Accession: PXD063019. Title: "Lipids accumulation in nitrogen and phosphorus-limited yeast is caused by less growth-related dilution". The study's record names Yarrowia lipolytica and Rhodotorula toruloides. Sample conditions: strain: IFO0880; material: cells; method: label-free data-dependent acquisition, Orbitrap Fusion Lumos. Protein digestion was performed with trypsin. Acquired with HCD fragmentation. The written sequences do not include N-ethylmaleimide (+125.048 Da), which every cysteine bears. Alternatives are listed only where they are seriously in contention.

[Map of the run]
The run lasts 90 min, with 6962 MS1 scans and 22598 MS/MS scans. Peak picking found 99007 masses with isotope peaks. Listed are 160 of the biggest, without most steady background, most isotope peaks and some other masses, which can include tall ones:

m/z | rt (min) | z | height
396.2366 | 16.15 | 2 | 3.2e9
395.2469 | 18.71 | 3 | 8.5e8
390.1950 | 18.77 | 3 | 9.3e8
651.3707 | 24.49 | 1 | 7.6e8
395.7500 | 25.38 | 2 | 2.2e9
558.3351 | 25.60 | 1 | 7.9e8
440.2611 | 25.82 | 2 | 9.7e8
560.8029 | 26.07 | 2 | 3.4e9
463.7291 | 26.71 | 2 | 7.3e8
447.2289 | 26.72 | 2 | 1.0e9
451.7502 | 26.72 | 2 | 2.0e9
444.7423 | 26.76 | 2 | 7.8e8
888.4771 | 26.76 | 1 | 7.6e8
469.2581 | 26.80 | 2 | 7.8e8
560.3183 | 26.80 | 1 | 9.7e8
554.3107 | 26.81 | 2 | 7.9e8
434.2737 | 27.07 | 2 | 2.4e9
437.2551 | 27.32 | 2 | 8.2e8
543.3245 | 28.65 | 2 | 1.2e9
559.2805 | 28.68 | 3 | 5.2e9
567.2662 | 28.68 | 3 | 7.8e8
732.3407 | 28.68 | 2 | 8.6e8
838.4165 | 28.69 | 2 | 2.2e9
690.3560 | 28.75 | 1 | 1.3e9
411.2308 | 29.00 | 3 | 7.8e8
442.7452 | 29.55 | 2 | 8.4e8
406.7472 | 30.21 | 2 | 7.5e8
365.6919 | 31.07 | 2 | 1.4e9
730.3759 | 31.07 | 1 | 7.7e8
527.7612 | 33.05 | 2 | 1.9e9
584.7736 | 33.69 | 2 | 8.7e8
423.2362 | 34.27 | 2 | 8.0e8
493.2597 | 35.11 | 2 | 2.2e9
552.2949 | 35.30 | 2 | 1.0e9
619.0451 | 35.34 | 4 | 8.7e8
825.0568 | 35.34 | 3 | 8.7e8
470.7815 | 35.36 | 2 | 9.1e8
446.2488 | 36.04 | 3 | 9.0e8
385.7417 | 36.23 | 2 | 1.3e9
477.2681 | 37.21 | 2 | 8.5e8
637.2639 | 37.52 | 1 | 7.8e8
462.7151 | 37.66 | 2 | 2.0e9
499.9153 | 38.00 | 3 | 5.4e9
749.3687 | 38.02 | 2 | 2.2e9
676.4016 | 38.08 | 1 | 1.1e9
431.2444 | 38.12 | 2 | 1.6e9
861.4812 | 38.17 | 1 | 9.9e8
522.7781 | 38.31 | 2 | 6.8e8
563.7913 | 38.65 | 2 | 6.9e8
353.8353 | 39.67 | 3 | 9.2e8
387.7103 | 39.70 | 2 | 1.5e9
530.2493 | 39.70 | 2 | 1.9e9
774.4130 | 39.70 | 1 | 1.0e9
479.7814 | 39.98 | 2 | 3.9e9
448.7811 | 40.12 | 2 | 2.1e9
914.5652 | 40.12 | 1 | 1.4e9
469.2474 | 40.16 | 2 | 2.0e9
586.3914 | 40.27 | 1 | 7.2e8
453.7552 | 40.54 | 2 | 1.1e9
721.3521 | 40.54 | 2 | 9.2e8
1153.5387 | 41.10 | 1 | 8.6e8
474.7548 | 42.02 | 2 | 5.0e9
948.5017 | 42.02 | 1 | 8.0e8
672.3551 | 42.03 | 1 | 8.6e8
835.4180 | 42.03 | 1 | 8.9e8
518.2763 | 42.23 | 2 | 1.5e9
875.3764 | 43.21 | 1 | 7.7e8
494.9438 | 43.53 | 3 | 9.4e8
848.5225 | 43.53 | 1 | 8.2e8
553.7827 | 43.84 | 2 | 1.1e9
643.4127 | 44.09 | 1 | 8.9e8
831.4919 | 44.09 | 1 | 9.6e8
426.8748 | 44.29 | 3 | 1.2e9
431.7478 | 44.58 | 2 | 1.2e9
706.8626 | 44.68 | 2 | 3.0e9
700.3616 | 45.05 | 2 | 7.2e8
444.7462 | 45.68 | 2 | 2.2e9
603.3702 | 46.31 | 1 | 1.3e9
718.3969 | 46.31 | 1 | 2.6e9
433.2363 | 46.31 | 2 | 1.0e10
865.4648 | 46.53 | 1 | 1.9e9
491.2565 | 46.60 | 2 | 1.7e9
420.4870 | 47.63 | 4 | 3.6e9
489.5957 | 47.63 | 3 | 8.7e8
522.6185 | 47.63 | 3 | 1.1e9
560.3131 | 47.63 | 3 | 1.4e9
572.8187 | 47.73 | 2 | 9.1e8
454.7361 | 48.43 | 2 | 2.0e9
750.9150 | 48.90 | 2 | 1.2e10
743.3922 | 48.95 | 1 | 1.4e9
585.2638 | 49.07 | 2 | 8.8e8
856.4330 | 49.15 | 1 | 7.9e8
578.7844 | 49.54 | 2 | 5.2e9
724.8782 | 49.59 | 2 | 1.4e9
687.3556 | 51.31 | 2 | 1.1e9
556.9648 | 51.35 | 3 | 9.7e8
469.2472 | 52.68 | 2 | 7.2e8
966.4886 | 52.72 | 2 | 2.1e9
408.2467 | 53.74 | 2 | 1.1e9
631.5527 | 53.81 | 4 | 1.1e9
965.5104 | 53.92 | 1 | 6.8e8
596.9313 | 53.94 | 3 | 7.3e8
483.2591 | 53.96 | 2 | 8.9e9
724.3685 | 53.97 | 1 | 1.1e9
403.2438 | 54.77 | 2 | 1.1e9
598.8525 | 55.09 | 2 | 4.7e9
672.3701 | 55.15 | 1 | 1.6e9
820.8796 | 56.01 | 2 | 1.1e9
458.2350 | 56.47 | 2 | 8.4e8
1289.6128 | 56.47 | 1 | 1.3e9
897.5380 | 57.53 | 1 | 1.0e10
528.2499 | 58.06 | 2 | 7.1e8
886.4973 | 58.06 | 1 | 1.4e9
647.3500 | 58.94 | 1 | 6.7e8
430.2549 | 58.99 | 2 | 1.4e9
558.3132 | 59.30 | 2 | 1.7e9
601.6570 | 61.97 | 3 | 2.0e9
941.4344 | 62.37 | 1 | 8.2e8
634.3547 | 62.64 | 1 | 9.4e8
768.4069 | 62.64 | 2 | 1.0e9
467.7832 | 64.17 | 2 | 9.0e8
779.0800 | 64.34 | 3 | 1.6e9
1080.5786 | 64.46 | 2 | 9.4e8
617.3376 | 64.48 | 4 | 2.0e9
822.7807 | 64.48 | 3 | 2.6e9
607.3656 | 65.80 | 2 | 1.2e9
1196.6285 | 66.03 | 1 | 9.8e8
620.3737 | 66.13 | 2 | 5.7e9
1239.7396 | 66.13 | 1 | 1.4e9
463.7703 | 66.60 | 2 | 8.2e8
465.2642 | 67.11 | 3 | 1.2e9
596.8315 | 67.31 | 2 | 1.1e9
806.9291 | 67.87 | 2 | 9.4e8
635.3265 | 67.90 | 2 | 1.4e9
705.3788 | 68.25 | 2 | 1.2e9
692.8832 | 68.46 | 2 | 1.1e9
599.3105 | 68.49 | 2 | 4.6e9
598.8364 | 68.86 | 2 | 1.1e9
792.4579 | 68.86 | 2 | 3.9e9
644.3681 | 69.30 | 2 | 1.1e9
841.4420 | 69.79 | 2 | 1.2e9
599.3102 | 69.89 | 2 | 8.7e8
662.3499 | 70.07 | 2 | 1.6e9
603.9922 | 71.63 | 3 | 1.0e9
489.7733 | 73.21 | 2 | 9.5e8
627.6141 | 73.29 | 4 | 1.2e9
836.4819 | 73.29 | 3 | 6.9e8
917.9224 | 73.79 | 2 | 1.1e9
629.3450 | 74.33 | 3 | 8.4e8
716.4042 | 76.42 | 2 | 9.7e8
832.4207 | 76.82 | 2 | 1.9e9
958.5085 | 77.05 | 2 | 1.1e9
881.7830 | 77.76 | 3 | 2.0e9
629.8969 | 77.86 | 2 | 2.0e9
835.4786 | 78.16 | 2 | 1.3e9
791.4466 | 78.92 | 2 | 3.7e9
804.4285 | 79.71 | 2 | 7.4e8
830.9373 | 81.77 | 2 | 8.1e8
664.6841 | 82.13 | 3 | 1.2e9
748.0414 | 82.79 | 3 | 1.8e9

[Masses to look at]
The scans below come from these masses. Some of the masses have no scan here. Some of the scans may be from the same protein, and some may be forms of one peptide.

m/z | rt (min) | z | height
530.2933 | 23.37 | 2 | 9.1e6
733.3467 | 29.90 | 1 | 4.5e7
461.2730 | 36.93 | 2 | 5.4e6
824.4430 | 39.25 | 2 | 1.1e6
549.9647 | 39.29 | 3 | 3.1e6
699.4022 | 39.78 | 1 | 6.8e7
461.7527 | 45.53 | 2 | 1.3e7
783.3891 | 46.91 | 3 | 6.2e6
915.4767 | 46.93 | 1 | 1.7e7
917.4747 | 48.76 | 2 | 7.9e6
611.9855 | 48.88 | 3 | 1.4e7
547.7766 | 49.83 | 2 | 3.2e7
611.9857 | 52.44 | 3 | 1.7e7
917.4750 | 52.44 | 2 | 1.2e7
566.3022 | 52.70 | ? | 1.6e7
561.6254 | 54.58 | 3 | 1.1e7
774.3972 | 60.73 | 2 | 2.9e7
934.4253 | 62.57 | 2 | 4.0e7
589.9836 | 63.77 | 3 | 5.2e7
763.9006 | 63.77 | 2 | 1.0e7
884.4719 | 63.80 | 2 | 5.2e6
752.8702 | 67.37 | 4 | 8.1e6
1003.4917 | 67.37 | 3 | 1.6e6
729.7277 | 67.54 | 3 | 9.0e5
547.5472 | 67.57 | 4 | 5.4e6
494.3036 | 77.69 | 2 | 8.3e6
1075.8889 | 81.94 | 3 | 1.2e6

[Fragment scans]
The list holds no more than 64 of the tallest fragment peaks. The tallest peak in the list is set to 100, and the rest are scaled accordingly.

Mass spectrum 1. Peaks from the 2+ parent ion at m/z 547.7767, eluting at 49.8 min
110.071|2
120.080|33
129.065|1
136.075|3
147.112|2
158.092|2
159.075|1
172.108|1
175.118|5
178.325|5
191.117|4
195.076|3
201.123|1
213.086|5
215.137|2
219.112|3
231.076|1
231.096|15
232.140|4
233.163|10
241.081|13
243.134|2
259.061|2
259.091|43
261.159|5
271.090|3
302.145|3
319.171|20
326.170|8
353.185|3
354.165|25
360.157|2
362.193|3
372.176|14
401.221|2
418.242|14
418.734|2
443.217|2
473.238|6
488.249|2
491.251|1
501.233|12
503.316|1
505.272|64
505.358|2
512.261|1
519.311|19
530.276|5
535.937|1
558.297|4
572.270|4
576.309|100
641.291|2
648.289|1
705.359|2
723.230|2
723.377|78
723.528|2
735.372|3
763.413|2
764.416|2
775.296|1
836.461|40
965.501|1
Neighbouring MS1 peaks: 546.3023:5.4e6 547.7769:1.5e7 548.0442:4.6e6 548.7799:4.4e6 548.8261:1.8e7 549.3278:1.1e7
Annotated peaks: 175.118 = y1; 232.140 = y2; 319.171 = y3; 418.242 = y4; 505.272 = y5; 576.309 = y6; 723.377 = y7; 362.193 = y7(2+); 836.461 = y8; 418.734 = y8(2+); 965.501 = y9; 259.091 = b2; 372.176 = b3; 158.092 = y1-NH3; 302.145 = y3-NH3; 488.249 = y5-NH3; 558.297 = y6-H2O; 353.185 = y7-H2O(2+); 241.081 = b2-H2O; 354.165 = b3-H2O; 501.233 = b4-H2O; 572.270 = b5-H2O; 231.096 = a2; 159.075 = internal-AS; 191.117 = internal-FA-CO; 215.137 = internal-EL-CO; 219.112 = internal-FA; 233.163 = internal-LF-CO; 243.134 = internal-EL; 261.159 = internal-LF; 120.080 = Imm-F
Proposed peptide: EELFASVSGR
Confidence: 0.99
Close rivals: nothing close
Protein: Sec20-domain containing protein (AAT19DRAFT_14587, A0A2T0A899)

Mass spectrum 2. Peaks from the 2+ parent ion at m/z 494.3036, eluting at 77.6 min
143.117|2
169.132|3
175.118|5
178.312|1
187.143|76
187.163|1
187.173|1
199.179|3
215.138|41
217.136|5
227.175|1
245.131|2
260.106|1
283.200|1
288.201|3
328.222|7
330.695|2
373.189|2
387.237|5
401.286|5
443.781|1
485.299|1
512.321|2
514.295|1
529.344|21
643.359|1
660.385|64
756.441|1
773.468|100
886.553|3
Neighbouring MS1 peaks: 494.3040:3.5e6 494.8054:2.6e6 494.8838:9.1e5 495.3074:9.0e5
Annotated peaks: 175.118 = y1; 288.201 = y2; 401.286 = y3; 529.344 = y4; 660.385 = y5; 330.695 = y5(2+); 773.468 = y6; 387.237 = y6(2+); 886.553 = y7; 443.781 = y7(2+); 215.138 = b2; 328.222 = b3; 512.321 = y4-NH3; 643.359 = y5-NH3; 756.441 = y6-NH3; 187.143 = a2; 485.299 = precursor-H2O(2+); 199.179 = internal-LI-CO; 217.136 = internal-IM-CO; 227.175 = internal-LI; 245.131 = internal-IM; 260.106 = internal-MQ; 373.189 = internal-IMQ
Proposed peptide: TLIMQLLR
Confidence: 0.99
Close rivals: nothing close
Protein: BY PROTMAP: gi|472584330|gb|EMS21924.1| protein of 14-3-3 protein family [Rhodosporidium toruloides NP11] gi|647395337|emb|CDR36665.1| RHTO0S02e05248g1_1 [Rhodosporidium toruloides] (FGENESH: predicted gene_8.327, A0A0K3CN55)

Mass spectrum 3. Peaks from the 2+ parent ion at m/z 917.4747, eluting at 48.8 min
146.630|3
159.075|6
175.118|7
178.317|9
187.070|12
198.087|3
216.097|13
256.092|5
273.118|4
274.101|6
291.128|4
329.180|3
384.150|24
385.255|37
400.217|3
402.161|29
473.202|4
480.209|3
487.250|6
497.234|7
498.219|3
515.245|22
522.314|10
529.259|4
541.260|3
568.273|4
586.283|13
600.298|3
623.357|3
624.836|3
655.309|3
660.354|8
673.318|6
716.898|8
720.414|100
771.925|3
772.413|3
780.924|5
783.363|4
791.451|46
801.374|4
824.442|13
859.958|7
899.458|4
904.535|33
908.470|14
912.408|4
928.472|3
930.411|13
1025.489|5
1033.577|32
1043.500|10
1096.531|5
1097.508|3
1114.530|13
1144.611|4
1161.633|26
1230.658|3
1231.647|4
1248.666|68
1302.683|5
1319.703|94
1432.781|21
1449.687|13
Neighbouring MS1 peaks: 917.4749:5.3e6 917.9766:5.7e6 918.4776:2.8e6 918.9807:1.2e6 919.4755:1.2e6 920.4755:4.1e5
Annotated peaks: 175.118 = y1; 385.255 = y3; 522.314 = y4; 623.357 = y5; 720.414 = y6; 791.451 = y7; 904.535 = y8; 1033.577 = y9; 1161.633 = y10; 1248.666 = y11; 624.836 = y11(2+); 1319.703 = y12; 660.354 = y12(2+); 1432.781 = y13; 716.898 = y13(2+); 780.924 = y14(2+); 824.442 = y15(2+); 859.958 = y16(2+); 187.070 = b2; 274.101 = b3; 402.161 = b4; 515.245 = b5; 586.283 = b6; 673.318 = b7; 801.374 = b8; 930.411 = b9; 1043.500 = b10; 1114.530 = b11; 1449.687 = b14; 1144.611 = y10-NH3; 1230.658 = y11-H2O; 1231.647 = y11-NH3; 1302.683 = y12-NH3; 771.925 = y14-H2O(2+); 772.413 = y14-NH3(2+); 256.092 = b3-H2O; 384.150 = b4-H2O; 497.234 = b5-H2O; 498.219 = b5-NH3; 568.273 = b6-H2O; 655.309 = b7-H2O; 783.363 = b8-H2O; 912.408 = b9-H2O; 1025.489 = b10-H2O; 1096.531 = b11-H2O; 1097.508 = b11-NH3; 159.075 = a2; 487.250 = a5; 908.470 = precursor-H2O(2+); 198.087 = internal-SQ-H2O; 216.097 = internal-SQ; 329.180 = internal-SQI; 400.217 = internal-ASQI
Proposed peptide: N[Deamidated]ASQIASQELAPTHPIR
Confidence: 0.99
Close rivals: nothing close
Protein: BY PROTMAP: gi|472584330|gb|EMS21924.1| protein of 14-3-3 protein family [Rhodosporidium toruloides NP11] gi|647395337|emb|CDR36665.1| RHTO0S02e05248g1_1 [Rhodosporidium toruloides] (FGENESH: predicted gene_8.327, A0A0K3CN55)

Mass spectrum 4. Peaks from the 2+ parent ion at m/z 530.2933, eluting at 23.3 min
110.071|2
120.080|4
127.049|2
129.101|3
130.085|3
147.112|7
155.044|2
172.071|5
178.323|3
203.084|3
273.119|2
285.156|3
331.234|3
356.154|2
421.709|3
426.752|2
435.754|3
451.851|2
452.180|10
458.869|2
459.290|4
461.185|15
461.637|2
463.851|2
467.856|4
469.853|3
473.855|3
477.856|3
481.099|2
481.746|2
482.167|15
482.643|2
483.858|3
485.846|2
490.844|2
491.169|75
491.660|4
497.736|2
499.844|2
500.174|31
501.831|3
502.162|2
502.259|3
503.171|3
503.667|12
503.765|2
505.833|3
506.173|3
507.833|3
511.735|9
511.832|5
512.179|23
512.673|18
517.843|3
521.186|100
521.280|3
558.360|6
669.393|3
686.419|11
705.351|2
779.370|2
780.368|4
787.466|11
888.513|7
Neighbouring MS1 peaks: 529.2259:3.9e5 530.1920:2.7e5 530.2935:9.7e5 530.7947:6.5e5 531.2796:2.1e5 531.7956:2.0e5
Annotated peaks: 147.112 = y1; 331.234 = y3; 459.290 = y4; 558.360 = y5; 686.419 = y6; 787.466 = y7; 888.513 = y8; 172.071 = b2; 273.119 = b3; 129.101 = y1-H2O; 130.085 = y1-NH3; 669.393 = y6-NH3; 435.754 = y8-H2O(2+); 155.044 = b2-NH3; 356.154 = b4-H2O
Proposed peptide: GNTTQVQAIK
Confidence: 0.90
Close rivals: nothing close
Protein: BY PROTMAP: gi|472584330|gb|EMS21924.1| protein of 14-3-3 protein family [Rhodosporidium toruloides NP11] gi|647395337|emb|CDR36665.1| RHTO0S02e05248g1_1 [Rhodosporidium toruloides] (FGENESH: predicted gene_8.327, A0A0K3CN55)

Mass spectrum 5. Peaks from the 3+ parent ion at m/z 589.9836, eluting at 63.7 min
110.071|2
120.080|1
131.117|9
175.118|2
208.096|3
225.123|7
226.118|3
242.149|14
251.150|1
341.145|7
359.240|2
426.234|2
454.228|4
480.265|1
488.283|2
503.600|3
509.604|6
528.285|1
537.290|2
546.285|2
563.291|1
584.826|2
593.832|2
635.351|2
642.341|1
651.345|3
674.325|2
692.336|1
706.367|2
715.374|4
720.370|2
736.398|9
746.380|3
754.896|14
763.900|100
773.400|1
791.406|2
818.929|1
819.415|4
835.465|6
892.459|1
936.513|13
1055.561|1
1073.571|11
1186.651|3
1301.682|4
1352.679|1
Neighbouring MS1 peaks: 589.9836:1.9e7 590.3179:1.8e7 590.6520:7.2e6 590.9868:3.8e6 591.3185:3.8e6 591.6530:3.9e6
Annotated peaks: 175.118 = y1; 359.240 = y3; 488.283 = y4; 635.351 = y5; 736.398 = y6; 835.465 = y7; 936.513 = y8; 1073.571 = y9; 537.290 = y9(2+); 1186.651 = y10; 593.832 = y10(2+); 1301.682 = y11; 651.345 = y11(2+); 715.374 = y12(2+); 763.900 = y13(2+); 509.604 = y13(3+); 242.149 = b2; 1055.561 = y9-H2O; 528.285 = y9-H2O(2+); 584.826 = y10-H2O(2+); 642.341 = y11-H2O(2+); 706.367 = y12-H2O(2+); 754.896 = y13-H2O(2+); 818.929 = y14-H2O(2+); 819.415 = y14-NH3(2+); 225.123 = b2-NH3; 226.118 = internal-QP; 251.150 = internal-LH; 341.145 = internal-PQD; 454.228 = internal-PQDL; 692.336 = internal-PQDLHT; 110.071 = Imm-H; 120.080 = Imm-F
Proposed peptide: IQPQDLHTVTFEALR
Confidence: 0.99
Close rivals: nothing close
Protein: DNA-directed RNA polymerase III subunit RPC9 (RHTO0S_06e05358g, A0A061B3Z5)

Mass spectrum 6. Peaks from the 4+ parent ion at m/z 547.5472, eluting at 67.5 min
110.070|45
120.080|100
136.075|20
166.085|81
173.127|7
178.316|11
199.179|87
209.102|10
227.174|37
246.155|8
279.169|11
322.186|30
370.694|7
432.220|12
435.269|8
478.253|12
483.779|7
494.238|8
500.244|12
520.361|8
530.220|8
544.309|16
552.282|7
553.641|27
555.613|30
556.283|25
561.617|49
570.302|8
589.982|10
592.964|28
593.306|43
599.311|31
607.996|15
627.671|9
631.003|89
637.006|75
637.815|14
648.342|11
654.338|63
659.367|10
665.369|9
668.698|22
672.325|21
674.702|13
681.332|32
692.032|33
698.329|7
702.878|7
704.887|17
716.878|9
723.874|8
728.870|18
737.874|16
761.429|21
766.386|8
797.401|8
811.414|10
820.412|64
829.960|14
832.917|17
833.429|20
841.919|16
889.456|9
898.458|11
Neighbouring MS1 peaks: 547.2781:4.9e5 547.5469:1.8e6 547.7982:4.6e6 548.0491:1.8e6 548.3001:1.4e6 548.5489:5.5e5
Annotated peaks: 166.085 = y1; 279.169 = y2; 820.412 = y14(2+); 592.964 = y15(3+); 654.338 = y17(3+); 692.032 = y18(3+); 227.174 = b2; 483.779 = b9(2+); 704.887 = b13(2+); 761.429 = b14(2+); 829.960 = b15(2+); 553.641 = b15(3+); 607.996 = b16(3+); 637.006 = b17(3+); 674.702 = b18(3+); 889.456 = y7-H2O; 811.414 = y14-H2O(2+); 199.179 = a2; 209.102 = internal-AH; 322.186 = internal-LAH; 435.269 = internal-LLAH; 110.070 = Imm-H; 120.080 = Imm-F; 136.075 = Imm-Y
Proposed peptide: LLLAHPPSHVQSQLHYSLF
Confidence: 0.99
Close rivals: nothing close
Protein: BY PROTMAP: gi|472582732|gb|EMS20403.1| protein of heat shock protein Hsp70 family [Rhodosporidium toruloides NP11] gi|647401986|emb|CDR48293.1| RHTO0S17e00562g1_1 [Rhodosporidium toruloides] (FGENESH: predicted gene_13.127, A0A0K3CT81)

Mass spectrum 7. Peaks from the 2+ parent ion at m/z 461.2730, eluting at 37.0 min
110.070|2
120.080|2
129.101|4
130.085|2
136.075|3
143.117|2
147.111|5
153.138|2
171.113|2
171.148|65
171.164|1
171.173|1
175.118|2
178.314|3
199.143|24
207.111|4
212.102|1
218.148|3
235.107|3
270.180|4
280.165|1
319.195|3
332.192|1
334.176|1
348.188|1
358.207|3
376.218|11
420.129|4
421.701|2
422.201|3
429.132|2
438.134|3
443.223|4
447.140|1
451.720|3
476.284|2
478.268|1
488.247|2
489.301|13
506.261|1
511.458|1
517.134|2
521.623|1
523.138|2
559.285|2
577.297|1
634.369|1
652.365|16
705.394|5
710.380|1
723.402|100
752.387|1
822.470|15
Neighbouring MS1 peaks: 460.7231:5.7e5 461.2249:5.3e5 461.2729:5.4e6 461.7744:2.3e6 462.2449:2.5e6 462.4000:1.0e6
Annotated peaks: 147.111 = y1; 218.148 = y2; 319.195 = y3; 376.218 = y4; 489.301 = y5; 652.365 = y6; 723.402 = y7; 822.470 = y8; 199.143 = b2; 270.180 = b3; 129.101 = y1-H2O; 130.085 = y1-NH3; 358.207 = y4-H2O; 705.394 = y7-H2O; 171.148 = a2; 143.117 = internal-VA-CO; 171.113 = internal-VA; 207.111 = internal-AY-CO; 235.107 = internal-AY; 334.176 = internal-VAY; 348.188 = internal-AYL; 136.075 = Imm-Y
Proposed peptide: VVAYLGTAK
Confidence: 0.99
Close rivals: nothing close
Protein: BY PROTMAP: gi|342320129|gb|EGU12072.1| ENTH domain-containing protein [Rhodotorula glutinis ATCC 204091] (FGENESH: predicted gene_3.443, A0A0K3CG07)

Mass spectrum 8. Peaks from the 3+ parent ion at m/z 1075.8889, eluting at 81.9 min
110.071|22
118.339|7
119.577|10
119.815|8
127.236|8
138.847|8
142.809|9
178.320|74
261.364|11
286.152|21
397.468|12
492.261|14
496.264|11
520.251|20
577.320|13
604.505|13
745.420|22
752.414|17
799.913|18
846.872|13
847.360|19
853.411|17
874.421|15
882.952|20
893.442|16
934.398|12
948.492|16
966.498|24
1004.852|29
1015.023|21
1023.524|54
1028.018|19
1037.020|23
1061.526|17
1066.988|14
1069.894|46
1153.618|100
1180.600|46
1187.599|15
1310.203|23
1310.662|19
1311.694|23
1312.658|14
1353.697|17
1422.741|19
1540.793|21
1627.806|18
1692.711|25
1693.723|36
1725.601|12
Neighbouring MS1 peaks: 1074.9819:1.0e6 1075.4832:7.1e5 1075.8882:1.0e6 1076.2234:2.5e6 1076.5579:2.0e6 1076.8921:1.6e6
Annotated peaks: 745.420 = y6; 1153.618 = y10; 577.320 = y10(2+); 1311.694 = y12; 1540.793 = y14; 1627.806 = y15; 882.952 = y16(2+); 1023.524 = y19(2+); 1310.203 = y24(2+); 1353.697 = y25(2+); 520.251 = b5; 853.411 = b8; 966.498 = b9; 1180.600 = b11; 799.913 = b15(2+); 1037.020 = b20(2+); 286.152 = y2-NH3; 1422.741 = y13-NH3; 874.421 = y16-NH3(2+); 1015.023 = y19-NH3(2+); 948.492 = b9-H2O; 1028.018 = b20-H2O(2+); 1069.894 = precursor-H2O(3+); 110.071 = Imm-H
Proposed peptide: [Acetyl]-ATPAHSFVLVDPLAHSTQGTPPVDTELVQR
Confidence: 0.90
Close rivals: nothing close
Protein: Proteophosphoglycan ppg4 (AAT19DRAFT_12117, A0A2T0AFB4)

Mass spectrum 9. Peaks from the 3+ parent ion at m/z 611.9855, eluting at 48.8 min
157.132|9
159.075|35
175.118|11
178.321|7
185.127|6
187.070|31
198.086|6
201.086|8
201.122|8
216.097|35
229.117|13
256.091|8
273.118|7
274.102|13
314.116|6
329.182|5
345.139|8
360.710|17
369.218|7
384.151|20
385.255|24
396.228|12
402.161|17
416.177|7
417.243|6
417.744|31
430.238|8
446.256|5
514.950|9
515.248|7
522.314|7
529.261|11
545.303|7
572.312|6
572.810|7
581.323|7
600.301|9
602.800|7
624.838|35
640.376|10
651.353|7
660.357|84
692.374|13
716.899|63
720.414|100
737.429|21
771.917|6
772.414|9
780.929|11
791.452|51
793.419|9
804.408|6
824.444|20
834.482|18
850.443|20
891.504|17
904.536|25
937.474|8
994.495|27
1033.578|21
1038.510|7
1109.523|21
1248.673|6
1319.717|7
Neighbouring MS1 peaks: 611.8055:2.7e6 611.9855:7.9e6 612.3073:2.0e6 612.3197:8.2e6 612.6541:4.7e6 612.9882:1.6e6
The same neutral mass as scan 3, at another charge and at about the same time. Recurring here: scan 3's y9, y11, y11(2+), y12, y12(2+), y13(2+), y14(2+) and y15(2+).
Annotated peaks: 175.118 = y1; 385.255 = y3; 522.314 = y4; 720.414 = y6; 360.710 = y6(2+); 791.452 = y7; 396.228 = y7(2+); 904.536 = y8; 1033.578 = y9; 581.323 = y10(2+); 1248.673 = y11; 624.838 = y11(2+); 1319.717 = y12; 660.357 = y12(2+); 716.899 = y13(2+); 780.929 = y14(2+); 824.444 = y15(2+); 187.070 = b2; 274.102 = b3; 402.161 = b4; 515.248 = b5; 572.312 = y10-H2O(2+); 572.810 = y10-NH3(2+); 651.353 = y12-H2O(2+); 771.917 = y14-H2O(2+); 772.414 = y14-NH3(2+); 256.091 = b3-H2O; 384.151 = b4-H2O; 159.075 = a2; 157.132 = internal-IA-CO; 185.127 = internal-IA; 198.086 = internal-SQ-H2O; 216.097 = internal-SQ; 329.182 = internal-SQI; 345.139 = internal-SQE; 416.177 = internal-ASQE
Proposed peptide: N[Deamidated]ASQIASQELAPTHPIR
Confidence: 0.98
Close rivals: nothing close
Protein: BY PROTMAP: gi|472584330|gb|EMS21924.1| protein of 14-3-3 protein family [Rhodosporidium toruloides NP11] gi|647395337|emb|CDR36665.1| RHTO0S02e05248g1_1 [Rhodosporidium toruloides] (FGENESH: predicted gene_8.327, A0A0K3CN55)

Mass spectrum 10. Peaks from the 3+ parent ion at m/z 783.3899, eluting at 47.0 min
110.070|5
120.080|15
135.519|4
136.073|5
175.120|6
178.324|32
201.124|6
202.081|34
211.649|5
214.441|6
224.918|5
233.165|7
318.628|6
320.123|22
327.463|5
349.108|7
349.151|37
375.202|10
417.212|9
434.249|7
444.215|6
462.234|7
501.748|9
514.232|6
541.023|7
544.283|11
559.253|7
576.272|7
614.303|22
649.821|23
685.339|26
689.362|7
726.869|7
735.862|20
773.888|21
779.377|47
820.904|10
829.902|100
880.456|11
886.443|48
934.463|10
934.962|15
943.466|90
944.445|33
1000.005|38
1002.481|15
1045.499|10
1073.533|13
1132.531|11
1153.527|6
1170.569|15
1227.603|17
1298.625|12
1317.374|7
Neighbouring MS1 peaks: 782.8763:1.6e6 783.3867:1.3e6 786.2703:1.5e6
Annotated peaks: 175.120 = y1; 544.283 = y5; 1002.481 = y9; 501.748 = y9(2+); 1073.533 = y10; 1170.569 = y11; 1227.603 = y12; 614.303 = y12(2+); 1298.625 = y13; 649.821 = y13(2+); 685.339 = y14(2+); 735.862 = y15(2+); 779.377 = y16(2+); 829.902 = y17(2+); 886.443 = y18(2+); 943.466 = y19(2+); 1000.005 = y20(2+); 202.081 = b2; 349.151 = b3; 462.234 = b4; 576.272 = b5; 689.362 = b6; 444.215 = y8-H2O(2+); 820.904 = y17-H2O(2+); 934.463 = y19-H2O(2+); 934.962 = y19-NH3(2+); 559.253 = b5-NH3; 375.202 = internal-NFL; 110.070 = Imm-H; 120.080 = Imm-F
Proposed peptide: SNFLNLTSTAAGPAPHSHGQPSR at M+1
Confidence: 0.99
Close rivals: nothing close
Protein: Proteophosphoglycan 5 (FGENESH: predicted gene_17.101, A0A0K3CRP8)

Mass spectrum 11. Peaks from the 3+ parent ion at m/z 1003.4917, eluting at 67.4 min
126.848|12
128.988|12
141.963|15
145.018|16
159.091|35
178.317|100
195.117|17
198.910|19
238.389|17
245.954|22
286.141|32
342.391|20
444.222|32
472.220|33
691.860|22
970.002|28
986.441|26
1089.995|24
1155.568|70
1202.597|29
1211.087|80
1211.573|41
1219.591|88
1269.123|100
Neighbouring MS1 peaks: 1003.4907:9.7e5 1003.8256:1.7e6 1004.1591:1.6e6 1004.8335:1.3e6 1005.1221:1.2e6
Annotated peaks: 1202.597 = y11; 970.002 = y18(2+); 1155.568 = y21(2+); 1219.591 = y22(2+); 1269.123 = y23(2+); 286.141 = b3; 472.220 = b4; 1211.087 = y22-NH3(2+); 444.222 = a4; 159.091 = Imm-W
Proposed peptide: VDAWVQDQQGWTALHAAAYTGNVEHIK
Confidence: 0.60
Close rivals: none of these - 0.40
Protein: Arginine methyl transferase (FGENESH: predicted gene_9.7, A0A0K3CK60), if the peptide is right

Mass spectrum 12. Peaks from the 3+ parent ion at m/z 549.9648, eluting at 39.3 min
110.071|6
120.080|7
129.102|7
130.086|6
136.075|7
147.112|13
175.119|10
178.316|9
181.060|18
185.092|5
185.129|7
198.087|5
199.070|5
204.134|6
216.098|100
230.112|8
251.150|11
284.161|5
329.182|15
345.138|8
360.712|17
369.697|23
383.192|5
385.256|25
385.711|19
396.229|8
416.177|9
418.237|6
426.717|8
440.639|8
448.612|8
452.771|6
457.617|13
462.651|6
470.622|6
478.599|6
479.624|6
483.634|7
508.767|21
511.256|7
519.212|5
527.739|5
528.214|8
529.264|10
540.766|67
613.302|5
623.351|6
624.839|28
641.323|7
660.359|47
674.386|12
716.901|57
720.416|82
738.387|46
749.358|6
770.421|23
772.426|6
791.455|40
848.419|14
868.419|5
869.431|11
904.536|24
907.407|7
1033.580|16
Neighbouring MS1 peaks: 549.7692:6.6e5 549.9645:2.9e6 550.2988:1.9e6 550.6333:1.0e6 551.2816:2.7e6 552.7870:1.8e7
Relative to scan 9, the neutral mass is about 186.06 Da lighter. Recurring here: that scan's y6(2+), y7, y7(2+), y8, y9, y11(2+), y12(2+) and y13(2+). Moved by the same mass: that scan's b4 to 216.098 (b2 here), b5 to 329.182 (b3 here).
Annotated peaks: 175.119 = y1; 385.256 = y3; 720.416 = y6; 360.712 = y6(2+); 791.455 = y7; 396.229 = y7(2+); 904.536 = y8; 452.771 = y8(2+); 1033.580 = y9; 624.839 = y11(2+); 660.359 = y12(2+); 716.901 = y13(2+); 216.098 = b2; 329.182 = b3; 198.087 = b2-H2O; 199.070 = b2-NH3; 383.192 = b4-NH3; 185.129 = internal-IA; 345.138 = internal-SQE; 416.177 = internal-ASQE; 110.071 = Imm-H
Proposed peptide: SQIASQELAPTHPIR
Confidence: 0.99
Close rivals: nothing close
Protein: BY PROTMAP: gi|472584330|gb|EMS21924.1| protein of 14-3-3 protein family [Rhodosporidium toruloides NP11] gi|647395337|emb|CDR36665.1| RHTO0S02e05248g1_1 [Rhodosporidium toruloides] (FGENESH: predicted gene_8.327, A0A0K3CN55)

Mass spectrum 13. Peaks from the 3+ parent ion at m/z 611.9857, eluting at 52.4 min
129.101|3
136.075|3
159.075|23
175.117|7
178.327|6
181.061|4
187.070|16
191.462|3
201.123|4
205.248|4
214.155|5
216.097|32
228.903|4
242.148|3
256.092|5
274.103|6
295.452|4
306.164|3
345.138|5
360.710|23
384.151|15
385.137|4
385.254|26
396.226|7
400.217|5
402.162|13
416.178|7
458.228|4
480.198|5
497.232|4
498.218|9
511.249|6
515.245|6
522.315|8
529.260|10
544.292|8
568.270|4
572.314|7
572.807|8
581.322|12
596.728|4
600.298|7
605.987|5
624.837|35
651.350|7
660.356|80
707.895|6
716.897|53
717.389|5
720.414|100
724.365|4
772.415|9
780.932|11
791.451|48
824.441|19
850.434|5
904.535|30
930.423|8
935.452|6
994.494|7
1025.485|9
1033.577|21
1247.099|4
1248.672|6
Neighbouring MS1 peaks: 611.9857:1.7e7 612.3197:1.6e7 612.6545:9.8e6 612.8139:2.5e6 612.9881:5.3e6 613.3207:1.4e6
Same neutral mass as scan 3, in a different charge state, but 4 min later. Shared peaks include scan 3's y8, y9, y11, y11(2+), y12(2+), y13(2+), y14(2+) and y15(2+).
Annotated peaks: 175.117 = y1; 385.254 = y3; 522.315 = y4; 720.414 = y6; 360.710 = y6(2+); 791.451 = y7; 396.226 = y7(2+); 904.535 = y8; 1033.577 = y9; 581.322 = y10(2+); 1248.672 = y11; 624.837 = y11(2+); 660.356 = y12(2+); 716.897 = y13(2+); 780.932 = y14(2+); 824.441 = y15(2+); 187.070 = b2; 274.103 = b3; 402.162 = b4; 515.245 = b5; 930.423 = b9; 572.314 = y10-H2O(2+); 572.807 = y10-NH3(2+); 651.350 = y12-H2O(2+); 707.895 = y13-H2O(2+); 772.415 = y14-NH3(2+); 256.092 = b3-H2O; 384.151 = b4-H2O; 385.137 = b4-NH3; 497.232 = b5-H2O; 498.218 = b5-NH3; 568.270 = b6-H2O; 1025.485 = b10-H2O; 159.075 = a2; 605.987 = precursor-H2O(3+); 214.155 = internal-QI-CO; 216.097 = internal-SQ; 242.148 = internal-QI; 345.138 = internal-SQE; 400.217 = internal-ASQI; 416.178 = internal-ASQE
Proposed peptide: N[Deamidated]ASQIASQELAPTHPIR
Confidence: 0.98
Close rivals: nothing close
Protein: BY PROTMAP: gi|472584330|gb|EMS21924.1| protein of 14-3-3 protein family [Rhodosporidium toruloides NP11] gi|647395337|emb|CDR36665.1| RHTO0S02e05248g1_1 [Rhodosporidium toruloides] (FGENESH: predicted gene_8.327, A0A0K3CN55)

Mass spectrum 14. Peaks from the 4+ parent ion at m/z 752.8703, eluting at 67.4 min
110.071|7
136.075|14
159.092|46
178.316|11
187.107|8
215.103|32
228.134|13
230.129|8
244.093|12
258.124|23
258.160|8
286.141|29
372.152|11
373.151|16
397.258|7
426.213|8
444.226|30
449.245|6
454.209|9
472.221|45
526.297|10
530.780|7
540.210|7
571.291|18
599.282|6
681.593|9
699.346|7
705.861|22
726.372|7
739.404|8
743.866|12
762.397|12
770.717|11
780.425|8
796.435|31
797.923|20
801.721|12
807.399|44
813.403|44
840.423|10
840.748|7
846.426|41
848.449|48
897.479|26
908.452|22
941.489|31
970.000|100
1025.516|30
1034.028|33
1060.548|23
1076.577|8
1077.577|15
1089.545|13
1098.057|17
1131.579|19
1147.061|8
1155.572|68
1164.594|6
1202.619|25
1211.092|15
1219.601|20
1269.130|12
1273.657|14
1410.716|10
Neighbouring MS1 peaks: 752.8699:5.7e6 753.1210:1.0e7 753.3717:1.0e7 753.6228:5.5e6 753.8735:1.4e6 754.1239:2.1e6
Annotated peaks: 397.258 = y3; 526.297 = y4; 739.404 = y6; 796.435 = y7; 897.479 = y8; 449.245 = y8(2+); 1060.548 = y9; 530.780 = y9(2+); 1131.579 = y10; 1202.619 = y11; 1273.657 = y12; 1410.716 = y13; 705.861 = y13(2+); 762.397 = y14(2+); 797.923 = y15(2+); 848.449 = y16(2+); 941.489 = y17(2+); 970.000 = y18(2+); 1034.028 = y19(2+); 1098.057 = y20(2+); 1155.572 = y21(2+); 770.717 = y21(3+); 1219.601 = y22(2+); 813.403 = y22(3+); 1269.130 = y23(2+); 846.426 = y23(3+); 908.452 = y24(3+); 681.593 = y24(4+); 215.103 = b2; 286.141 = b3; 472.221 = b4; 571.291 = b5; 699.346 = b6; 1025.516 = y19-NH3(2+); 1089.545 = y20-NH3(2+); 1147.061 = y21-NH3(2+); 1211.092 = y22-NH3(2+); 454.209 = b4-H2O; 187.107 = a2; 444.226 = a4; 228.134 = internal-VQ; 230.129 = internal-AW-CO; 244.093 = internal-QD; 258.124 = internal-AW; 372.152 = internal-QDQ; 373.151 = internal-DAW; 110.071 = Imm-H; 136.075 = Imm-Y; 159.092 = Imm-W
Proposed peptide: VDAWVQDQQGWTALHAAAYTGNVEHIK
Confidence: 0.99
Close rivals: nothing close
Protein: Arginine methyl transferase (FGENESH: predicted gene_9.7, A0A0K3CK60)

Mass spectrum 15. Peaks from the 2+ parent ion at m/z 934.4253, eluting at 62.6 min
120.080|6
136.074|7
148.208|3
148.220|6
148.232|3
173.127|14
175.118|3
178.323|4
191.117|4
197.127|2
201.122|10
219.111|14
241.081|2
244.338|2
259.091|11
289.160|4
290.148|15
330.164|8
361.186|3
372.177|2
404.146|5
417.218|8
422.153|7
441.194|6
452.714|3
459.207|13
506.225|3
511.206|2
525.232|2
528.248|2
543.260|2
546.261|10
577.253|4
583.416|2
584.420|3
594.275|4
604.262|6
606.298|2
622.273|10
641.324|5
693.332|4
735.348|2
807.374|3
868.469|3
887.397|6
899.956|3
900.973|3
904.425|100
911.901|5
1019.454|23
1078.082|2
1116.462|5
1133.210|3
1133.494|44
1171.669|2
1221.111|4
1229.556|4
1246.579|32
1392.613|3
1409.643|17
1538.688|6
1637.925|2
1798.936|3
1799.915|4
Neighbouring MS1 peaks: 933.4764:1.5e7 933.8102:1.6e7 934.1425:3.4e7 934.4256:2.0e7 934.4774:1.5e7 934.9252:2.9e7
Annotated peaks: 175.118 = y1; 289.160 = y2; 417.218 = y3; 546.261 = y4; 693.332 = y5; 807.374 = y6; 904.425 = y7; 452.714 = y7(2+); 1019.454 = y8; 1133.494 = y9; 1246.579 = y10; 1409.643 = y11; 1538.688 = y12; 201.122 = b2; 330.164 = b3; 459.207 = b4; 622.273 = b5; 735.348 = b6; 528.248 = y4-H2O; 887.397 = y7-NH3; 1116.462 = y9-NH3; 1229.556 = y10-NH3; 1392.613 = y11-NH3; 441.194 = b4-H2O; 604.262 = b5-H2O; 173.127 = a2; 594.275 = a5; 241.081 = internal-EE-H2O; 259.091 = internal-EE; 372.177 = internal-LEE; 404.146 = internal-EEY-H2O; 422.153 = internal-EEY; 506.225 = internal-YLND; 120.080 = Imm-F; 136.074 = Imm-Y
Proposed peptide: SLEEYLNDPNFEQNR
Confidence: 0.99
Close rivals: nothing close
Protein: BY PROTMAP: gi|342320129|gb|EGU12072.1| ENTH domain-containing protein [Rhodotorula glutinis ATCC 204091] (FGENESH: predicted gene_3.443, A0A0K3CG07)

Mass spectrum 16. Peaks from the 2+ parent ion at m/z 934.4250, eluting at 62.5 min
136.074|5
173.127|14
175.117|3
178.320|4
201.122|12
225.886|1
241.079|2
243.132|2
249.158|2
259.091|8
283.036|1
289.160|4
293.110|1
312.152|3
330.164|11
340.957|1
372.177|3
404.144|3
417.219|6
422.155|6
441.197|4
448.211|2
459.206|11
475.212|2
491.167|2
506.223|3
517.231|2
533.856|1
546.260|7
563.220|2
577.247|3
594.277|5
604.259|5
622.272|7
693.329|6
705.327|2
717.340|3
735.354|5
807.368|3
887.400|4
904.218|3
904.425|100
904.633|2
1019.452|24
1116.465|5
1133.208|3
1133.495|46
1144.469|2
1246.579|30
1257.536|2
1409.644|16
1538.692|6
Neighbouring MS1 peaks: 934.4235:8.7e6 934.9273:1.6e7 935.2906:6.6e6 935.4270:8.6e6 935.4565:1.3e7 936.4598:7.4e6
The same precursor as scan 15 and at about the same time. Recurring here: scan 15's y5, y6, y7, y8, y9, y10, y11 and y12.
Annotated peaks: 175.117 = y1; 289.160 = y2; 417.219 = y3; 546.260 = y4; 693.329 = y5; 807.368 = y6; 904.425 = y7; 1019.452 = y8; 1133.495 = y9; 1246.579 = y10; 1409.644 = y11; 705.327 = y11(2+); 1538.692 = y12; 201.122 = b2; 330.164 = b3; 459.206 = b4; 622.272 = b5; 735.354 = b6; 887.400 = y7-NH3; 1116.465 = y9-NH3; 312.152 = b3-H2O; 441.197 = b4-H2O; 604.259 = b5-H2O; 717.340 = b6-H2O; 173.127 = a2; 594.277 = a5; 241.079 = internal-EE-H2O; 243.132 = internal-LE; 259.091 = internal-EE; 293.110 = internal-EY; 372.177 = internal-LEE; 404.144 = internal-EEY-H2O; 422.155 = internal-EEY; 506.223 = internal-YLND; 136.074 = Imm-Y
Proposed peptide: SLEEYLNDPNFEQNR
Confidence: 0.99
Close rivals: nothing close
Protein: BY PROTMAP: gi|342320129|gb|EGU12072.1| ENTH domain-containing protein [Rhodotorula glutinis ATCC 204091] (FGENESH: predicted gene_3.443, A0A0K3CG07)

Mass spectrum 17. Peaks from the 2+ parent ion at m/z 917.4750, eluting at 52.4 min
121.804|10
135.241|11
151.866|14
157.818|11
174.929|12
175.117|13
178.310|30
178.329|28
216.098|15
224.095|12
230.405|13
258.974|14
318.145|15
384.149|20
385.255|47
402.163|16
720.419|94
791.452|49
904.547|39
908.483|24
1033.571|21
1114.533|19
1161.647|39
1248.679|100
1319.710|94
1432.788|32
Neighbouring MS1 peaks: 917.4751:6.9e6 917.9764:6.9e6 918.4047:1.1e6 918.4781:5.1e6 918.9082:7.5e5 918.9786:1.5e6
Same neutral mass as scan 13, at another charge and at about the same time. Recurring here: that scan's b4, y1, y3, y6, y7, y8, y9 and y11.
Annotated peaks: 175.117 = y1; 385.255 = y3; 720.419 = y6; 791.452 = y7; 904.547 = y8; 1033.571 = y9; 1161.647 = y10; 1248.679 = y11; 1319.710 = y12; 1432.788 = y13; 402.163 = b4; 1114.533 = b11; 384.149 = b4-H2O; 908.483 = precursor-H2O(2+); 216.098 = internal-SQ
Proposed peptide: N[Deamidated]ASQIASQELAPTHPIR
Confidence: 0.80
Close rivals: NASQ[Deamidated]IASQELAPTHPIR - 0.10
Protein: BY PROTMAP: gi|472584330|gb|EMS21924.1| protein of 14-3-3 protein family [Rhodosporidium toruloides NP11] gi|647395337|emb|CDR36665.1| RHTO0S02e05248g1_1 [Rhodosporidium toruloides] (FGENESH: predicted gene_8.327, A0A0K3CN55)

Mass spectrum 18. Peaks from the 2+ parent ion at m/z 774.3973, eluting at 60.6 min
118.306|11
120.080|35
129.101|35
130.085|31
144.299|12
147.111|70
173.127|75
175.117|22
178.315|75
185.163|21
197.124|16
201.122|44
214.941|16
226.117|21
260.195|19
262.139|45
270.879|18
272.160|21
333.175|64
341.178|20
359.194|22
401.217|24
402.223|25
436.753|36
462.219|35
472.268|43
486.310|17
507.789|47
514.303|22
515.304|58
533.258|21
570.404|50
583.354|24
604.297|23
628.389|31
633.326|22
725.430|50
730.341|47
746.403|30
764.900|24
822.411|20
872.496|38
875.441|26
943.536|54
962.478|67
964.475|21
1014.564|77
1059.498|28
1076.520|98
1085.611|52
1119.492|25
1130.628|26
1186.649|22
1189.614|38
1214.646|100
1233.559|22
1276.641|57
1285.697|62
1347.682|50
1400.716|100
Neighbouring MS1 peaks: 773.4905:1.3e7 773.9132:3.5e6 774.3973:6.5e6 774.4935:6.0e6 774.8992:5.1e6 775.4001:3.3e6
Annotated peaks: 175.117 = y1; 633.326 = y5; 746.403 = y6; 875.441 = y7; 962.478 = y8; 1076.520 = y9; 1189.614 = y10; 1276.641 = y11; 1347.682 = y12; 201.122 = b2; 272.160 = b3; 359.194 = b4; 472.268 = b5; 1059.498 = y9-NH3; 341.178 = b4-H2O; 173.127 = a2
Proposed peptide: SIASLNSELSIEER
Confidence: 0.99
Close rivals: nothing close
Protein: BY PROTMAP: gi|472584330|gb|EMS21924.1| protein of 14-3-3 protein family [Rhodosporidium toruloides NP11] gi|647395337|emb|CDR36665.1| RHTO0S02e05248g1_1 [Rhodosporidium toruloides] (FGENESH: predicted gene_8.327, A0A0K3CN55)

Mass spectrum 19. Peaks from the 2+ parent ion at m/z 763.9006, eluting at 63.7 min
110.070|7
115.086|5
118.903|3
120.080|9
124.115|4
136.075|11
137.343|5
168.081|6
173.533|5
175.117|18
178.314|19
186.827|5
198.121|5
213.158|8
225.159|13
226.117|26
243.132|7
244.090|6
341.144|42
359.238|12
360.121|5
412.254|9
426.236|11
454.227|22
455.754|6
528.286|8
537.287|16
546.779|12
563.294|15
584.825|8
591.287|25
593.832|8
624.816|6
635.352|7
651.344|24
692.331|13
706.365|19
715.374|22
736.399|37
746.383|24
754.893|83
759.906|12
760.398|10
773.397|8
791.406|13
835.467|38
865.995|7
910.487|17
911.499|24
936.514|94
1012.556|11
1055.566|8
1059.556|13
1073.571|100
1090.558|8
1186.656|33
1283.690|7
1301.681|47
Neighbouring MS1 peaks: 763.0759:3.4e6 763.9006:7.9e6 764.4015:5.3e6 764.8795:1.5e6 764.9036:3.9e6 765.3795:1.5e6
Against scan 5, the neutral mass is about 241.14 Da lighter. The two peak together, so the shorter may have broken off the longer in the ion source. Recurring here: that scan's y8, y9, y9(2+), y10, y10(2+), y11, y11(2+) and y12(2+).
Annotated peaks: 175.117 = y1; 359.238 = y3; 635.352 = y5; 736.399 = y6; 835.467 = y7; 936.514 = y8; 1073.571 = y9; 537.287 = y9(2+); 1186.656 = y10; 593.832 = y10(2+); 1301.681 = y11; 651.344 = y11(2+); 715.374 = y12(2+); 226.117 = b2; 341.144 = b3; 454.227 = b4; 591.287 = b5; 692.331 = b6; 791.406 = b7; 1055.566 = y9-H2O; 528.286 = y9-H2O(2+); 584.825 = y10-H2O(2+); 706.365 = y12-H2O(2+); 773.397 = b7-H2O; 198.121 = a2; 426.236 = a4; 563.294 = a5; 754.893 = precursor-H2O(2+); 244.090 = internal-QD; 110.070 = Imm-H; 120.080 = Imm-F
Proposed peptide: PQDLHTVTFEALR
Confidence: 0.99
Close rivals: nothing close
Protein: DNA-directed RNA polymerase III subunit RPC9 (RHTO0S_06e05358g, A0A061B3Z5)

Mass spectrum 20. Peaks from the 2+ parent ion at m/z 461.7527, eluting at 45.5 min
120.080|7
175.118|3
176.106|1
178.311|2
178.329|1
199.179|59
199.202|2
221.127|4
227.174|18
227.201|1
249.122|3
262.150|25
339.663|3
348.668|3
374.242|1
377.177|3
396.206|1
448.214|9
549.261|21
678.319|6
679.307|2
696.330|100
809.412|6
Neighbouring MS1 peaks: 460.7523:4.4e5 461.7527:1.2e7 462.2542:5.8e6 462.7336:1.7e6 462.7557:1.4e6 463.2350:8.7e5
Annotated peaks: 175.118 = y1; 262.150 = y2; 377.177 = y3; 448.214 = y4; 549.261 = y5; 696.330 = y6; 348.668 = y6(2+); 809.412 = y7; 227.174 = b2; 374.242 = b3; 678.319 = y6-H2O; 679.307 = y6-NH3; 339.663 = y6-H2O(2+); 396.206 = y7-H2O(2+); 199.179 = a2; 221.127 = internal-FT-CO; 249.122 = internal-FT; 120.080 = Imm-F
Proposed peptide: LIFTADSR
Confidence: 0.99
Close rivals: nothing close
Protein: Arginine methyl transferase (FGENESH: predicted gene_9.7, A0A0K3CK60)

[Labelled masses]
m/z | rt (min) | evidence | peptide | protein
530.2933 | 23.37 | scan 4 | GNTTQVQAIK | BY PROTMAP: gi|472584330|gb|EMS21924.1| protein of 14-3-3 protein family [Rhodosporidium toruloides NP11] gi|647395337|emb|CDR36665.1| RHTO0S02e05248g1_1 [Rhodosporidium toruloides] (A0A0K3CN55)
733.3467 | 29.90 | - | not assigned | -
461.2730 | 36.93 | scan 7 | VVAYLGTAK | BY PROTMAP: gi|342320129|gb|EGU12072.1| ENTH domain-containing protein [Rhodotorula glutinis ATCC 204091] (A0A0K3CG07)
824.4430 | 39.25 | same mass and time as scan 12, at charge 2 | SQIASQELAPTHPIR | BY PROTMAP: gi|472584330|gb|EMS21924.1| protein of 14-3-3 protein family [Rhodosporidium toruloides NP11] gi|647395337|emb|CDR36665.1| RHTO0S02e05248g1_1 [Rhodosporidium toruloides] (A0A0K3CN55)
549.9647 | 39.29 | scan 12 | SQIASQELAPTHPIR | BY PROTMAP: gi|472584330|gb|EMS21924.1| protein of 14-3-3 protein family [Rhodosporidium toruloides NP11] gi|647395337|emb|CDR36665.1| RHTO0S02e05248g1_1 [Rhodosporidium toruloides] (A0A0K3CN55)
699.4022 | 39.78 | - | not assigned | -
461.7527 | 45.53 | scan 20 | LIFTADSR | Arginine methyl transferase (A0A0K3CK60)
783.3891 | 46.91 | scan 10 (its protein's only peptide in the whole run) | SNFLNLTSTAAGPAPHSHGQPSR at M+1 | Proteophosphoglycan 5 (A0A0K3CRP8) (rests on one peptide)
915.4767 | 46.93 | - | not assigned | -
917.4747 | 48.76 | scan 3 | N[Deamidated]ASQIASQELAPTHPIR | BY PROTMAP: gi|472584330|gb|EMS21924.1| protein of 14-3-3 protein family [Rhodosporidium toruloides NP11] gi|647395337|emb|CDR36665.1| RHTO0S02e05248g1_1 [Rhodosporidium toruloides] (A0A0K3CN55)
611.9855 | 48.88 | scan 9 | N[Deamidated]ASQIASQELAPTHPIR | BY PROTMAP: gi|472584330|gb|EMS21924.1| protein of 14-3-3 protein family [Rhodosporidium toruloides NP11] gi|647395337|emb|CDR36665.1| RHTO0S02e05248g1_1 [Rhodosporidium toruloides] (A0A0K3CN55)
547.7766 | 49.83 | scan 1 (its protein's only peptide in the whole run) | EELFASVSGR | Sec20-domain containing protein (A0A2T0A899) (rests on one peptide)
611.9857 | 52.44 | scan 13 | N[Deamidated]ASQIASQELAPTHPIR | BY PROTMAP: gi|472584330|gb|EMS21924.1| protein of 14-3-3 protein family [Rhodosporidium toruloides NP11] gi|647395337|emb|CDR36665.1| RHTO0S02e05248g1_1 [Rhodosporidium toruloides] (A0A0K3CN55)
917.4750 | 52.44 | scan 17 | N[Deamidated]ASQIASQELAPTHPIR (uncertain) | BY PROTMAP: gi|472584330|gb|EMS21924.1| protein of 14-3-3 protein family [Rhodosporidium toruloides NP11] gi|647395337|emb|CDR36665.1| RHTO0S02e05248g1_1 [Rhodosporidium toruloides] (A0A0K3CN55)
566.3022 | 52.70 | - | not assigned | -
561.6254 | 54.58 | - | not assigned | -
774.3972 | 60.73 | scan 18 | SIASLNSELSIEER | BY PROTMAP: gi|472584330|gb|EMS21924.1| protein of 14-3-3 protein family [Rhodosporidium toruloides NP11] gi|647395337|emb|CDR36665.1| RHTO0S02e05248g1_1 [Rhodosporidium toruloides] (A0A0K3CN55)
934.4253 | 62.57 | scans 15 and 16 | SLEEYLNDPNFEQNR | BY PROTMAP: gi|342320129|gb|EGU12072.1| ENTH domain-containing protein [Rhodotorula glutinis ATCC 204091] (A0A0K3CG07)
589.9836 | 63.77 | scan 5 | IQPQDLHTVTFEALR | DNA-directed RNA polymerase III subunit RPC9 (A0A061B3Z5)
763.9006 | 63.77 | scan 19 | PQDLHTVTFEALR | DNA-directed RNA polymerase III subunit RPC9 (A0A061B3Z5)
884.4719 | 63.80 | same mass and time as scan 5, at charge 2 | IQPQDLHTVTFEALR | DNA-directed RNA polymerase III subunit RPC9 (A0A061B3Z5)
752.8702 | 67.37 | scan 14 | VDAWVQDQQGWTALHAAAYTGNVEHIK | Arginine methyl transferase (A0A0K3CK60)
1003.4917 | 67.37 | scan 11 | VDAWVQDQQGWTALHAAAYTGNVEHIK (uncertain) | Arginine methyl transferase (A0A0K3CK60), if the peptide is right
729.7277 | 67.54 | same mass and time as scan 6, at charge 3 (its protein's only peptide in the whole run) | LLLAHPPSHVQSQLHYSLF | BY PROTMAP: gi|472582732|gb|EMS20403.1| protein of heat shock protein Hsp70 family [Rhodosporidium toruloides NP11] gi|647401986|emb|CDR48293.1| RHTO0S17e00562g1_1 [Rhodosporidium toruloides] (A0A0K3CT81) (rests on one peptide)
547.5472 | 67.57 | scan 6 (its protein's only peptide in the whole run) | LLLAHPPSHVQSQLHYSLF | BY PROTMAP: gi|472582732|gb|EMS20403.1| protein of heat shock protein Hsp70 family [Rhodosporidium toruloides NP11] gi|647401986|emb|CDR48293.1| RHTO0S17e00562g1_1 [Rhodosporidium toruloides] (A0A0K3CT81) (rests on one peptide)
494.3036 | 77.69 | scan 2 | TLIMQLLR | BY PROTMAP: gi|472584330|gb|EMS21924.1| protein of 14-3-3 protein family [Rhodosporidium toruloides NP11] gi|647395337|emb|CDR36665.1| RHTO0S02e05248g1_1 [Rhodosporidium toruloides] (A0A0K3CN55)
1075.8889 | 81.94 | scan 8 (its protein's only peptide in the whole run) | [Acetyl]-ATPAHSFVLVDPLAHSTQGTPPVDTELVQR | Proteophosphoglycan ppg4 (A0A2T0AFB4) (rests on one peptide)

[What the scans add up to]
- Scans 2, 3, 4, 9, 12, 13, 17 and 18: 5 peptides of BY PROTMAP: gi|472584330|gb|EMS21924.1| protein of 14-3-3 protein family [Rhodosporidium toruloides NP11] gi|647395337|emb|CDR36665.1| RHTO0S02e05248g1_1 [Rhodosporidium toruloides] (FGENESH: predicted gene_8.327, A0A0K3CN55). These scans cover residues 32-45, 77-86, 157-173 and 221-228 of its 233 residues.
- Scans 5 and 19: 2 peptides of DNA-directed RNA polymerase III subunit RPC9 (RHTO0S_06e05358g, A0A061B3Z5). These scans cover residues 56-70 of its 216 residues.
- Scans 7, 15 and 16: 2 peptides of BY PROTMAP: gi|342320129|gb|EGU12072.1| ENTH domain-containing protein [Rhodotorula glutinis ATCC 204091] (FGENESH: predicted gene_3.443, A0A0K3CG07). These scans cover residues 260-268 and 291-305 of its 893 residues.
- Scans 14 and 20: 2 peptides of Arginine methyl transferase (FGENESH: predicted gene_9.7, A0A0K3CK60). These scans cover residues 66-92 and 185-192 of its 441 residues. Scan 11 may belong here too.